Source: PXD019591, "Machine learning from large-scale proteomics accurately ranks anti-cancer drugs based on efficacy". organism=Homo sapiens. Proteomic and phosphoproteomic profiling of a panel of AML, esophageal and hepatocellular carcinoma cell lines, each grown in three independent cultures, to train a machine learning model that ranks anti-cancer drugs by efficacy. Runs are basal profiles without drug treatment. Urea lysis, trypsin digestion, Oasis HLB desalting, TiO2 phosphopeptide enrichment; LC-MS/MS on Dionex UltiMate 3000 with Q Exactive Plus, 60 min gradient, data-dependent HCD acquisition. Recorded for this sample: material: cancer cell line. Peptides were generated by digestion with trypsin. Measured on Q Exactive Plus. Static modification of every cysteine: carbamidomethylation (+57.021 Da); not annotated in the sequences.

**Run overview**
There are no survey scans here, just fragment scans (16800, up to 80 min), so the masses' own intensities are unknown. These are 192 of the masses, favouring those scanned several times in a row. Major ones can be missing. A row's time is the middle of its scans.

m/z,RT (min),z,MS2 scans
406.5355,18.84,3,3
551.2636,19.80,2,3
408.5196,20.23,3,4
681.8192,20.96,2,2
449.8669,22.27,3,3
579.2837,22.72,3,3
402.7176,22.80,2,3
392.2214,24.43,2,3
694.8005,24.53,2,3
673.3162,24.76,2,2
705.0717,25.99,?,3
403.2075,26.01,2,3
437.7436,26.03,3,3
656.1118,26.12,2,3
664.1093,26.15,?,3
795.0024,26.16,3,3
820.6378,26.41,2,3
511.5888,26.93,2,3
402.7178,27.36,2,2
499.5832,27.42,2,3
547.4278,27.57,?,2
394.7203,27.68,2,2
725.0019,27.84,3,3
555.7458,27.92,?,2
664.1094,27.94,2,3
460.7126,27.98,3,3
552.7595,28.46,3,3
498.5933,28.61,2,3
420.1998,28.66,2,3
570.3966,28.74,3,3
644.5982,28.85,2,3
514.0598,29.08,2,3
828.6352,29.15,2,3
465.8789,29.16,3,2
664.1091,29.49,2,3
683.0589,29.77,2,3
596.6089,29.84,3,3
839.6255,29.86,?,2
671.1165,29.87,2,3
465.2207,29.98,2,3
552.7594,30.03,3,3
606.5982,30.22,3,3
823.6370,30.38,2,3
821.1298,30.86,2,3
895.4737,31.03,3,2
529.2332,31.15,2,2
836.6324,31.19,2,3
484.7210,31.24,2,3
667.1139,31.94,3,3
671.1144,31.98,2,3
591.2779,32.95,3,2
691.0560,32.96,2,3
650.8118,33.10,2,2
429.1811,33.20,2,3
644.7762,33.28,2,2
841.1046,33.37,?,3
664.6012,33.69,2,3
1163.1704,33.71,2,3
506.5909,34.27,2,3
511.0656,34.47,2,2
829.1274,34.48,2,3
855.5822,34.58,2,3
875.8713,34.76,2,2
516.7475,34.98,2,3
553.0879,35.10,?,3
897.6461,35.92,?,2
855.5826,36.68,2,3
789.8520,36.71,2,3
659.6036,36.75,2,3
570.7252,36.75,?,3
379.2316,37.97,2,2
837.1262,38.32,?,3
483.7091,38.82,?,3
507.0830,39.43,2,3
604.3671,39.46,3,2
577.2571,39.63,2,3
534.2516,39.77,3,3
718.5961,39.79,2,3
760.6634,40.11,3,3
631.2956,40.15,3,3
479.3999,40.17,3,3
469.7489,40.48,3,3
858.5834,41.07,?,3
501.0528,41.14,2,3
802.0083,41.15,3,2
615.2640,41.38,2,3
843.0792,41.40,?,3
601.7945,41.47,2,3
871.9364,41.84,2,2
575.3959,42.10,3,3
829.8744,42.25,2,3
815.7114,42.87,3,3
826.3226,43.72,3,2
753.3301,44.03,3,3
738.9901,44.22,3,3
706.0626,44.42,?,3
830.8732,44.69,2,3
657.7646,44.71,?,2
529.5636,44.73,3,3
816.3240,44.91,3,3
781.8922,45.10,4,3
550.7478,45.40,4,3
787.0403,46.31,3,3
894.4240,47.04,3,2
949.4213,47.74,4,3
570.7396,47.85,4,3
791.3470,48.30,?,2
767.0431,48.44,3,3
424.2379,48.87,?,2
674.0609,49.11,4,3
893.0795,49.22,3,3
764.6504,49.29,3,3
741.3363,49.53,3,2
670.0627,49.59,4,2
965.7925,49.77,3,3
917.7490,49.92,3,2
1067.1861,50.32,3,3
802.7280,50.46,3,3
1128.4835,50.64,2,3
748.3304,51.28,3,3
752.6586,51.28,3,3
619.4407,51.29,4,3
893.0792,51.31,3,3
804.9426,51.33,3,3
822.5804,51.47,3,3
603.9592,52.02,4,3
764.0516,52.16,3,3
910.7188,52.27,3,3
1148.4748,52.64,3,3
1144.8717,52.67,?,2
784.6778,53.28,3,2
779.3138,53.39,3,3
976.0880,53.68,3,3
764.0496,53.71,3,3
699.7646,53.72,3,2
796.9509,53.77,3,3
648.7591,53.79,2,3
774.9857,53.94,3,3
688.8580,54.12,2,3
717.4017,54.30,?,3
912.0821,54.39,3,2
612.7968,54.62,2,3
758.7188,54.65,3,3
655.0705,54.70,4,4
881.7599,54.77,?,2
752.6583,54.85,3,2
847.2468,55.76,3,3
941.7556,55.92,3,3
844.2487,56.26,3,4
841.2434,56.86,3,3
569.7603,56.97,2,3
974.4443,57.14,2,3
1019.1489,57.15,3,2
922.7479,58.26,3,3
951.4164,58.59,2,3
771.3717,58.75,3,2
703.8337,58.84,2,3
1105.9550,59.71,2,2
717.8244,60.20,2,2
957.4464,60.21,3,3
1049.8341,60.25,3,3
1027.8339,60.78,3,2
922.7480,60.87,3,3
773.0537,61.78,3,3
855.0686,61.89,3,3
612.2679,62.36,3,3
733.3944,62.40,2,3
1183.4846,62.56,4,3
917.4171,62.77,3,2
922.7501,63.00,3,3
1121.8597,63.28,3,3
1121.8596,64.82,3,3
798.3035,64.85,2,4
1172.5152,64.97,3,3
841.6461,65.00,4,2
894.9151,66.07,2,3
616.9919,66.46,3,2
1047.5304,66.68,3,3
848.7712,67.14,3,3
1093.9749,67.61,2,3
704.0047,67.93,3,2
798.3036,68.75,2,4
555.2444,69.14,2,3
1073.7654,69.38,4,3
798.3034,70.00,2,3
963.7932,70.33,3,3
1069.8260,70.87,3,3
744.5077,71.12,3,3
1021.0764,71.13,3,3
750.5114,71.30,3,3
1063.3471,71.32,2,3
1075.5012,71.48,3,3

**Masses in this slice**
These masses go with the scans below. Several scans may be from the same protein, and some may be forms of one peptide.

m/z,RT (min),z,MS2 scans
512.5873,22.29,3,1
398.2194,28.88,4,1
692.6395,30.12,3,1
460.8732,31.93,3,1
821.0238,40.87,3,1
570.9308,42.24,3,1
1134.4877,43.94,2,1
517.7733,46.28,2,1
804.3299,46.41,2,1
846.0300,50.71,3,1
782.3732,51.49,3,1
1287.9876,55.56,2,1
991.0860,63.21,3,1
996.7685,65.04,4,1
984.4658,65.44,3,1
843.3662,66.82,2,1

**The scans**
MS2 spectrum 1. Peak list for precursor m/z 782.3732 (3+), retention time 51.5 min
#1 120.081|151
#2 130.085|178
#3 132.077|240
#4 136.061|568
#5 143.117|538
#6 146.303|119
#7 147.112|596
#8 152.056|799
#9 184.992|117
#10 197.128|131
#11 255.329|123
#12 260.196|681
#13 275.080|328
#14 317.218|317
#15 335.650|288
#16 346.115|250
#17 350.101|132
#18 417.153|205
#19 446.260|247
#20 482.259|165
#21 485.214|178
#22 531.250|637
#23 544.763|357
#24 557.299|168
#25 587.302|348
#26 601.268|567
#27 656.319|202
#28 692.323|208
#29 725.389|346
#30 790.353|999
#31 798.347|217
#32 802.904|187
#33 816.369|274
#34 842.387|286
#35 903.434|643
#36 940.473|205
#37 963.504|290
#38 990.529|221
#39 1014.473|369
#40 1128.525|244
Likeliest peptide: NCAALASQIAAEQNLDNDEGLK 99%
Source protein: Programmed cell death 6-interacting protein (PDCD6IP, Q8WUM4)
Assigned peaks: {"y1-NH3+": 130.085, "y1+": 147.112, "y2+": 260.196, "b2+": 275.080, "y3+": 317.218, "b3+": 346.115, "b4+": 417.153, "y4+": 446.260, "b6+": 601.268, "y7+": 790.353, "b8-H2O+": 798.347, "b8+": 816.369, "y8+": 903.434, "y10-NH3+": 1128.525}

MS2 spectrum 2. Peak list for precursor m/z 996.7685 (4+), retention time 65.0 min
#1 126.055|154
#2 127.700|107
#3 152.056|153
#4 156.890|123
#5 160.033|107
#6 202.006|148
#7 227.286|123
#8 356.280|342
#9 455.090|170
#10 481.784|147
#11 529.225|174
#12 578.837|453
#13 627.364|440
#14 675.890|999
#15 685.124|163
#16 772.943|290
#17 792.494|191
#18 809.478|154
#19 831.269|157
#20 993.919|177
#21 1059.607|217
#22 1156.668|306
Likeliest peptide: ALEQQAST[Phospho]PPPPPPPPLLPGSSAEPPPPPPPPPLPSVGAK 30%; or ALEQQAS[Phospho]TPPPPPPPPLLPGSSAEPPPPPPPPPLPSVGAK 10%; or ALEQQASTPPPPPPPPLLPGSS[Phospho]AEPPPPPPPPPLPSVGAK 5%; or ALEQQASTPPPPPPPPLLPGS[Phospho]SAEPPPPPPPPPLPSVGAK 5%
These differ only in where the modification sits.
Source protein: Inverted formin-2 (INF2, Q27J81), if the peptide is right
Assigned peaks for the first candidate: {"y10++": 481.784, "internal PGSSAE": 529.225, "y12++": 578.837, "y13++": 627.364, "y14++": 675.890, "y16++": 772.943, "y11+": 1059.607, "y12+": 1156.668}

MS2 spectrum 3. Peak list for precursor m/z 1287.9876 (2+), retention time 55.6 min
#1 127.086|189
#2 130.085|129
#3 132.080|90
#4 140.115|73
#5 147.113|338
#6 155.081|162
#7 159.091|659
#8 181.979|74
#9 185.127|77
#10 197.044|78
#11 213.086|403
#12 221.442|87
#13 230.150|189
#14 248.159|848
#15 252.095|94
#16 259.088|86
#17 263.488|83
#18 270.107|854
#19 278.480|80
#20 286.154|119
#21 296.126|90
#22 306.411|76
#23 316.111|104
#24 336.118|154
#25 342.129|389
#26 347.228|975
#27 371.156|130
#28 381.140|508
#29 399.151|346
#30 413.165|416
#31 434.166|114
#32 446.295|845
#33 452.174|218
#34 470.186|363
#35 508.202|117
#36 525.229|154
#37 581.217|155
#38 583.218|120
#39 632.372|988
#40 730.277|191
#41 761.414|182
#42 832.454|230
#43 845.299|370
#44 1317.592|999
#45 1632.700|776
Likeliest peptide: GPDEAMEDGEEGS[Phospho]DDEAEWVVTK 99%
Source protein: EH domain-containing protein 2 (EHD2, Q9NZN4)
Assigned peaks: {"a2+": 127.086, "y1-NH3+": 130.085, "y1+": 147.113, "b2+": 155.081, "Imm-W": 159.091, "internal PD": 213.086, "y2-H2O+": 230.150, "y2+": 248.159, "b3-H2O+": 252.095, "b3+": 270.107, "internal WV": 286.154, "internal DEA": 316.111, "internal PDE": 342.129, "y3+": 347.228, "a4+": 371.156, "b4-H2O+": 381.140, "b4+": 399.151, "internal PDEA": 413.165, "y4+": 446.295, "b5-H2O+": 452.174, "b5+": 470.186, "b6-H2O+": 583.218, "y5+": 632.372, "b7+": 730.277, "y6+": 761.414, "y7+": 832.454, "b8+": 845.299, "y12-H3PO4+": 1317.592, "y15-H3PO4+": 1632.700}

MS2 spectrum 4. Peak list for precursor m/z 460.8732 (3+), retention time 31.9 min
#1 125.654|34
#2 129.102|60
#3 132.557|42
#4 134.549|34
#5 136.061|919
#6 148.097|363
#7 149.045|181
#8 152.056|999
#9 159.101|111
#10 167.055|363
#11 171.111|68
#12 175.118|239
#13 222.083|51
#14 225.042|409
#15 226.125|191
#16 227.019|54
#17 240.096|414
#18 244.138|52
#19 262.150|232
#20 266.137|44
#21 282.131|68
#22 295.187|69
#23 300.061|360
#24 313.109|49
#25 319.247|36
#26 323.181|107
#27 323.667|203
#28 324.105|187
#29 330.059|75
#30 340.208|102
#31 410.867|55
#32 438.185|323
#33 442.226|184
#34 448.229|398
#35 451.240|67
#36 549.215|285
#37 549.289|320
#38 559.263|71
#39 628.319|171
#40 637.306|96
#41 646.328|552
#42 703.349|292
Likeliest peptide: RS[Phospho]PQEGPTWSR 99%
Source protein: Centrosomal protein of 170 kDa protein B (CEP170B, Q9Y4F5)
Assigned peaks: {"y1+": 175.118, "b4-H3PO4++": 226.125, "y2-H2O+": 244.138, "y2+": 262.150, "y4-H2O++": 266.137, "b3-H3PO4+": 323.181, "y5++": 323.667, "b2+": 324.105, "y3+": 448.229, "b4-H3PO4+": 451.240, "b4+": 549.215, "y5-H2O+": 628.319, "b6-H3PO4+": 637.306, "y5+": 646.328, "y6+": 703.349}

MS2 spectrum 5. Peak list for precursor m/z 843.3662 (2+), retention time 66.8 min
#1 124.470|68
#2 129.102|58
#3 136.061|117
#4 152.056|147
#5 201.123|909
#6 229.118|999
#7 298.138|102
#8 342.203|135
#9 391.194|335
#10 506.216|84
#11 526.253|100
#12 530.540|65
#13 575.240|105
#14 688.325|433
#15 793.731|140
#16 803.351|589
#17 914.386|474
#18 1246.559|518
Likeliest peptide: DLLSDLQDIS[Phospho]DSER 98%
Source protein: Cyclin-dependent kinase 11A (CDK11A, Q9UQ88) (or a close relative)
Assigned peaks: {"a2+": 201.123, "b2+": 229.118, "b3+": 342.203, "y3+": 391.194, "y4+": 506.216, "b5-H2O+": 526.253, "y5-H3PO4+": 575.240, "y6-H3PO4+": 688.325, "y7-H3PO4+": 803.351, "y11-H3PO4+": 1246.559}

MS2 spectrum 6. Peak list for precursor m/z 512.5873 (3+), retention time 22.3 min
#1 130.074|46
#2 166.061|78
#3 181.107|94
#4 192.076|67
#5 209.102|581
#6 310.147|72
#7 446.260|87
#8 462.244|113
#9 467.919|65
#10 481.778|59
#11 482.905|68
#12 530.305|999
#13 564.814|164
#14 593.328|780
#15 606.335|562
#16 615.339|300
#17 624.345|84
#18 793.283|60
Likeliest peptide: AHTS[Phospho]PAPAPRPTPR 90%
Source protein: Arf-GAP with Rho-GAP domain, ANK repeat and PH domain-containing protein 1 (ARAP1, Q96P48)
Assigned peaks: {"a2+": 181.107, "b2+": 209.102, "b3+": 310.147, "y8++": 446.260, "y9++": 481.778, "y10++": 530.305, "y11-H3PO4++": 564.814, "y12-H3PO4++": 615.339}

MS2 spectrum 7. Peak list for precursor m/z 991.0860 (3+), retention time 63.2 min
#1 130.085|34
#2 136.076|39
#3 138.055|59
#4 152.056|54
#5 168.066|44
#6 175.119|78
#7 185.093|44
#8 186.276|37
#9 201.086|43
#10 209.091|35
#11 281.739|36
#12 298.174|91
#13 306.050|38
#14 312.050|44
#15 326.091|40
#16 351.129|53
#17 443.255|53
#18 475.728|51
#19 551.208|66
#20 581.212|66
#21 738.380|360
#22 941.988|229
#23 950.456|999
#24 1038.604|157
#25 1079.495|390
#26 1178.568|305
Likeliest peptide: EHNSMWASLSS[Phospho]PDAEAVEPDFSSIER 35%; or EHNSMWASLS[Phospho]SPDAEAVEPDFSSIER 10%; or EHNSMWAS[Phospho]LSSPDAEAVEPDFSSIER 10%; or EHNS[Phospho]MWASLSSPDAEAVEPDFSSIER 5%
These differ only in where the modification sits.
Source protein: Inverted formin-2 (INF2, Q27J81), if the peptide is right
Assigned peaks for the first candidate: {"y1+": 175.119, "internal AE": 201.086, "y8++": 475.728, "b5-H2O+": 581.212, "y6+": 738.380, "y8+": 950.456, "y9+": 1079.495, "y10+": 1178.568}

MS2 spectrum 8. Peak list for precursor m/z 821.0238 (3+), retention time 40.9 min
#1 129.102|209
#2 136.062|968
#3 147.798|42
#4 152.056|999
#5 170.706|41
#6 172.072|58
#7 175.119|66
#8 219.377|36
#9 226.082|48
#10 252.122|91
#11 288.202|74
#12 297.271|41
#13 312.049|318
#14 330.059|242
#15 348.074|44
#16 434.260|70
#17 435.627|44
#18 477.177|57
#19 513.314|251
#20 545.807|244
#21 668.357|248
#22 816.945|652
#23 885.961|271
Likeliest peptide: TSQCSS[Phospho]PSLSASPGS[Phospho]PTRPQIR 60%; or TSQCS[Phospho]SPSLSASPGS[Phospho]PTRPQIR 10%; or TS[Phospho]QCSSPSLSASPGS[Phospho]PTRPQIR 5%
These differ only in where the modification sits.
Source protein: Zinc finger E-box-binding homeobox 1 (ZEB1, P37275), if the peptide is right
Assigned peaks for the first candidate: {"y1+": 175.119, "y2+": 288.202, "y7++": 434.260, "b4+": 477.177, "y4+": 513.314, "y10-H3PO4++": 545.807, "y13-H3PO4++": 668.357, "y16-H3PO4++": 816.945}

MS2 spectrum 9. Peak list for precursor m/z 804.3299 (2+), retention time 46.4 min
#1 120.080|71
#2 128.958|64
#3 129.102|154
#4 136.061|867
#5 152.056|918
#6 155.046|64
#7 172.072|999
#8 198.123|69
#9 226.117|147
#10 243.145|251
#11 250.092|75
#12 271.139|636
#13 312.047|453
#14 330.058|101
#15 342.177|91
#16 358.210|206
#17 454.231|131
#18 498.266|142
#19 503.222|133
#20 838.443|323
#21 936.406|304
Likeliest peptide: GNVFSS[Phospho]PTAAGT[Phospho]PNK 75%; or GNVFS[Phospho]SPTAAGT[Phospho]PNK 10%
These differ only in where the modification sits.
Source protein: Isoform 4 of Caldesmon (CALD1, Q05682-4) (or a close relative)
Assigned peaks for the first candidate: {"Imm-F": 120.080, "y1-H2O+": 129.102, "b2-NH3+": 155.046, "b2+": 172.072, "a3+": 243.145, "b3+": 271.139, "y3+": 358.210, "y5-H3PO4+": 498.266, "y10-H3PO4++": 503.222, "y9-H3PO4+": 838.443, "y9+": 936.406}

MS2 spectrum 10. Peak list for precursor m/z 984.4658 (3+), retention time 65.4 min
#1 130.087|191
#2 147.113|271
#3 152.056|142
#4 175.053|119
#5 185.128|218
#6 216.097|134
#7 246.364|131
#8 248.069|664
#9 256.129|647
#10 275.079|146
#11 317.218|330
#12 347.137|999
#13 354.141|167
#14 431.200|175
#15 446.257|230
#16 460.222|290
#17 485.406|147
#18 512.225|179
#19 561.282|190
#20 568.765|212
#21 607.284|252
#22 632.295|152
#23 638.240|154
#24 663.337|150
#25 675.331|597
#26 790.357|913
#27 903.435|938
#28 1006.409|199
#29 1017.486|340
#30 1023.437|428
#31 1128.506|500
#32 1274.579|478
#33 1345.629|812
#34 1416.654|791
Against scan 1, the neutral mass is about 606.28 Da heavier. Recurring here: scan 1's y1+, y3+, y4+, y7+ and y8+. Shifted by that mass: scan 1's b4+ to 1023.437 (b9+ here).
Likeliest peptide: SCVLFNCAALASQIAAEQNLDNDEGLK 99%
Source protein: Programmed cell death 6-interacting protein (PDCD6IP, Q8WUM4)
Assigned peaks: {"y1-NH3+": 130.087, "y1+": 147.113, "internal AL": 185.128, "internal SQ": 216.097, "b2+": 248.069, "internal NC": 275.079, "y3+": 317.218, "b3+": 347.137, "y4+": 446.257, "b4+": 460.222, "y5+": 561.282, "b5+": 607.284, "y6+": 675.331, "y7+": 790.357, "y8+": 903.435, "b9-NH3+": 1006.409, "y9+": 1017.486, "b9+": 1023.437, "y10-NH3+": 1128.506, "y11+": 1274.579, "y12+": 1345.629, "y13+": 1416.654}

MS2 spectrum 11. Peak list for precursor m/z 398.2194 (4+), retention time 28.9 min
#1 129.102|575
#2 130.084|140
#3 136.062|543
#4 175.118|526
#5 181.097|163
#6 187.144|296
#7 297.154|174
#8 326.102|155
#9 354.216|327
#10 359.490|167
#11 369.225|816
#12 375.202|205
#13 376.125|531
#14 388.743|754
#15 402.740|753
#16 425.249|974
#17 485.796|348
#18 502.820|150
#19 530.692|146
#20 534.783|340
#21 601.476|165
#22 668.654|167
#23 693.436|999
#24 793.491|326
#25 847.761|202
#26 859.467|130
Likeliest peptide: KGPAAPPPT[Phospho]PVKPPR 99%
Source protein: Caveolae-associated protein 3 (CAVIN3, Q969G5)
Assigned peaks: {"y1+": 175.118, "internal GPAA": 297.154, "b4+": 354.216, "y3+": 369.225, "internal PPT[Phospho]": 376.125, "y7-H3PO4++": 388.743, "b5+": 425.249, "y9-H3PO4++": 485.796, "y9++": 534.783, "y6+": 693.436}

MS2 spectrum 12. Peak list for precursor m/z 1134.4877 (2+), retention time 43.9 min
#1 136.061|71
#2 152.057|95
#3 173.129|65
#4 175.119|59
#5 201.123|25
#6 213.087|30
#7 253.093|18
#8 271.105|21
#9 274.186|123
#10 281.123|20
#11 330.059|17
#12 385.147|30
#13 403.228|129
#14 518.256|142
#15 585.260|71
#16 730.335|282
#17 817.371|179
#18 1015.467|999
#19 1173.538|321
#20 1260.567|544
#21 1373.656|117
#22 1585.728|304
Likeliest peptide: SLSNS[Phospho]NPDISGTPTSPDDEVR 55%; or SLS[Phospho]NSNPDISGTPTSPDDEVR 40%
These differ only in where the modification sits.
Source protein: Dedicator of cytokinesis protein 7 (DOCK7, Q96N67)
Assigned peaks for the first candidate: {"a2+": 173.129, "y1+": 175.119, "b2+": 201.123, "internal PD": 213.087, "y2+": 274.186, "y3+": 403.228, "y4+": 518.256, "b6-H3PO4+": 585.260, "y6+": 730.335, "y7+": 817.371, "y9+": 1015.467, "y11+": 1173.538, "y12+": 1260.567, "y13+": 1373.656, "y15+": 1585.728}

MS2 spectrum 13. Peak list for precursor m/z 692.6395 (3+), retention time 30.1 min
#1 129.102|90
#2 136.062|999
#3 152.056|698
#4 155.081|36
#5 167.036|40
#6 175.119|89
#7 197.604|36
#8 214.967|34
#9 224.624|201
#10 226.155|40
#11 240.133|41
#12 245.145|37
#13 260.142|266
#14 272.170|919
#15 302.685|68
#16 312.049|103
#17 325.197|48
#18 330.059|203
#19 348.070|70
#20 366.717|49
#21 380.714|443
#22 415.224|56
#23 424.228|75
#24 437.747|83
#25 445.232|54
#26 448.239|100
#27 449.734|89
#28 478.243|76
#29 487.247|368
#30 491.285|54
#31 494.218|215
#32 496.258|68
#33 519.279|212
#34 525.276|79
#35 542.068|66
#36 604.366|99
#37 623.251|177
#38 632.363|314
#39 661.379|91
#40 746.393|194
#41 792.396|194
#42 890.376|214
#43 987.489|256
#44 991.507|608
Likeliest peptide: RGPHALQSSGPPST[Phospho]PSS[Phospho]PR 65%; or RGPHALQSSGPPS[Phospho]TPSS[Phospho]PR 25%
These differ only in where the modification sits.
Source protein: Transcription factor HIVEP2 (HIVEP2, P31629)
Assigned peaks for the first candidate: {"internal GP": 155.081, "y1+": 175.119, "b4++": 224.624, "b5++": 260.142, "y2+": 272.170, "b7++": 380.714, "b8-H2O++": 415.224, "b8++": 424.228, "b4+": 448.239, "b10-H2O++": 487.247, "a5+": 491.285, "y9-H3PO4++": 494.218, "b10++": 496.258, "b5+": 519.279, "y5-H3PO4+": 525.276, "a6+": 604.366, "y5+": 623.251, "b6+": 632.363, "y8-H3PO4+": 890.376, "b10+": 991.507}

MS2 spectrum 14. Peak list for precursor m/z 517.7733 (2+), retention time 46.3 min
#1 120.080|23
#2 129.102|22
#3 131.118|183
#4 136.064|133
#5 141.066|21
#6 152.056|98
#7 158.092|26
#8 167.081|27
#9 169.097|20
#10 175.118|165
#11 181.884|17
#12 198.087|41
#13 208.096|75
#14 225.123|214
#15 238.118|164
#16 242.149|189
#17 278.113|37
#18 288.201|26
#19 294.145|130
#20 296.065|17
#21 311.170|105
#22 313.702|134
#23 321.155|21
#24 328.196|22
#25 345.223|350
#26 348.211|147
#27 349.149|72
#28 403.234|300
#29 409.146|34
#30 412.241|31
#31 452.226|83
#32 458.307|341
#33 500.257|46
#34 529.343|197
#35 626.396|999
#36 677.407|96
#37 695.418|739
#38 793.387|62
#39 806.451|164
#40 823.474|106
Likeliest peptide: LQS[Phospho]PALGLR 99%
Source protein: Ras GTPase-activating-like protein IQGAP1 (IQGAP1, P46940)
Assigned peaks: {"y1-NH3+": 158.092, "internal PA": 169.097, "y1+": 175.118, "b2-NH3+": 225.123, "b2+": 242.149, "y2+": 288.201, "internal QS[Phospho]": 296.065, "b3-H3PO4+": 311.170, "y6++": 313.702, "y3-NH3+": 328.196, "y3+": 345.223, "y7-H3PO4++": 348.211, "b3+": 409.146, "y8-H3PO4++": 412.241, "y8-H2O++": 452.226, "y4+": 458.307, "y5+": 529.343, "y6+": 626.396, "y7-H3PO4+": 695.418, "y7+": 793.387, "y8-H3PO4+": 823.474}

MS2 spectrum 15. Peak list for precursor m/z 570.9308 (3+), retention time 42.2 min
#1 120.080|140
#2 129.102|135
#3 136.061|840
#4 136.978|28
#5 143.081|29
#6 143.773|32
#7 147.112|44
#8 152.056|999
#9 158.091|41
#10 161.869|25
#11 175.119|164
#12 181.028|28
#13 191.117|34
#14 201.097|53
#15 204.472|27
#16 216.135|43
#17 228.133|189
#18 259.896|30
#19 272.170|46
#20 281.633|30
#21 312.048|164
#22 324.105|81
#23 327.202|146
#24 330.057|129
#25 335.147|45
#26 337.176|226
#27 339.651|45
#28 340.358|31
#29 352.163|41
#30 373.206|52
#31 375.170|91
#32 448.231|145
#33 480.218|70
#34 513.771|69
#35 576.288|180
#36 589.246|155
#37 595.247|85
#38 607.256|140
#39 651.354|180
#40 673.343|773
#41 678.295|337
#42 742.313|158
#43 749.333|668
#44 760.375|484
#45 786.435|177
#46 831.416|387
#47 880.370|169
Likeliest peptide: RS[Phospho]PSVAAMASPQLCR 95%
Source protein: Isoform 2 of 3-mercaptopyruvate sulfurtransferase (MPST, P25325-2)
Assigned peaks: {"internal AA": 143.081, "y1-NH3+": 158.091, "y1+": 175.119, "b2+": 324.105, "y2+": 335.147, "y5++": 337.176, "b6++": 339.651, "b7++": 375.170, "y3+": 448.231, "y4+": 576.288, "b5-H2O+": 589.246, "b5+": 607.256, "b7-H3PO4+": 651.354, "y5+": 673.343, "b6+": 678.295, "b7+": 749.333, "y6+": 760.375, "y7+": 831.416, "b8+": 880.370}

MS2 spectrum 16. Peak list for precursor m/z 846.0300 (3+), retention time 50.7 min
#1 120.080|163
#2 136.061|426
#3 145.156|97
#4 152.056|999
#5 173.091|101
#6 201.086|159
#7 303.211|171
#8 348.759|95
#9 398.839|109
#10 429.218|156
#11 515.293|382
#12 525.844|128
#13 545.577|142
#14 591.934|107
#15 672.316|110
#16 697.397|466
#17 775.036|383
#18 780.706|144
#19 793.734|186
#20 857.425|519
Likeliest peptide: EAFAQRPSS[Phospho]APDLMCLS[Phospho]PDRK 50%; or EAFAQRPS[Phospho]SAPDLMCLS[Phospho]PDRK 40%
These differ only in where the modification sits.
Source protein: M-phase inducer phosphatase 2 (CDC25B, P30305)
Assigned peaks for the first candidate: {"Imm-F": 120.080, "a2+": 173.091, "b2+": 201.086, "y2+": 303.211, "y7-H3PO4++": 429.218, "y4+": 515.293, "y6-H3PO4+": 697.397, "y7-H3PO4+": 857.425}

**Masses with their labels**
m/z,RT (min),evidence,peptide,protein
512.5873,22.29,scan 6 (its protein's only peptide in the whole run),AHTS[Phospho]PAPAPRPTPR,ARAP1 (rests on one peptide)
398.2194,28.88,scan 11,KGPAAPPPT[Phospho]PVKPPR,CAVIN3
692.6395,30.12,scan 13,RGPHALQSSGPPST[Phospho]PSS[Phospho]PR (site uncertain),HIVEP2
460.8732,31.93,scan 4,RS[Phospho]PQEGPTWSR,CEP170B
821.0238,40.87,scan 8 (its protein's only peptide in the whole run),TSQCSS[Phospho]PSLSASPGS[Phospho]PTRPQIR (uncertain),"ZEB1, if the peptide is right (rests on one peptide)"
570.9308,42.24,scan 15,RS[Phospho]PSVAAMASPQLCR,MPST
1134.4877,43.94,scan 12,SLSNS[Phospho]NPDISGTPTSPDDEVR (site uncertain),DOCK7
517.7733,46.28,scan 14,LQS[Phospho]PALGLR,IQGAP1
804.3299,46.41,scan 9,GNVFSS[Phospho]PTAAGT[Phospho]PNK (site uncertain),CALD1 (or a close relative)
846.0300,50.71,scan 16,EAFAQRPSS[Phospho]APDLMCLS[Phospho]PDRK (site uncertain),CDC25B
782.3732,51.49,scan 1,NCAALASQIAAEQNLDNDEGLK,PDCD6IP
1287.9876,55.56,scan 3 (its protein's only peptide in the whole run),GPDEAMEDGEEGS[Phospho]DDEAEWVVTK,EHD2 (rests on one peptide)
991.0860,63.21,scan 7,EHNSMWASLSS[Phospho]PDAEAVEPDFSSIER (only a guess),"INF2, if the peptide is right"
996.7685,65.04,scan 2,ALEQQAST[Phospho]PPPPPPPPLLPGSSAEPPPPPPPPPLPSVGAK (only a guess),"INF2, if the peptide is right"
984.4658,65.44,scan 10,SCVLFNCAALASQIAAEQNLDNDEGLK,PDCD6IP
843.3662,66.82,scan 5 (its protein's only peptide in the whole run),DLLSDLQDIS[Phospho]DSER,CDK11A (or a close relative) (rests on one peptide)

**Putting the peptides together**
- Scans 1 and 10: 2 peptides of Programmed cell death 6-interacting protein (PDCD6IP, Q8WUM4). These scans cover residues 121-147 of its 868 residues.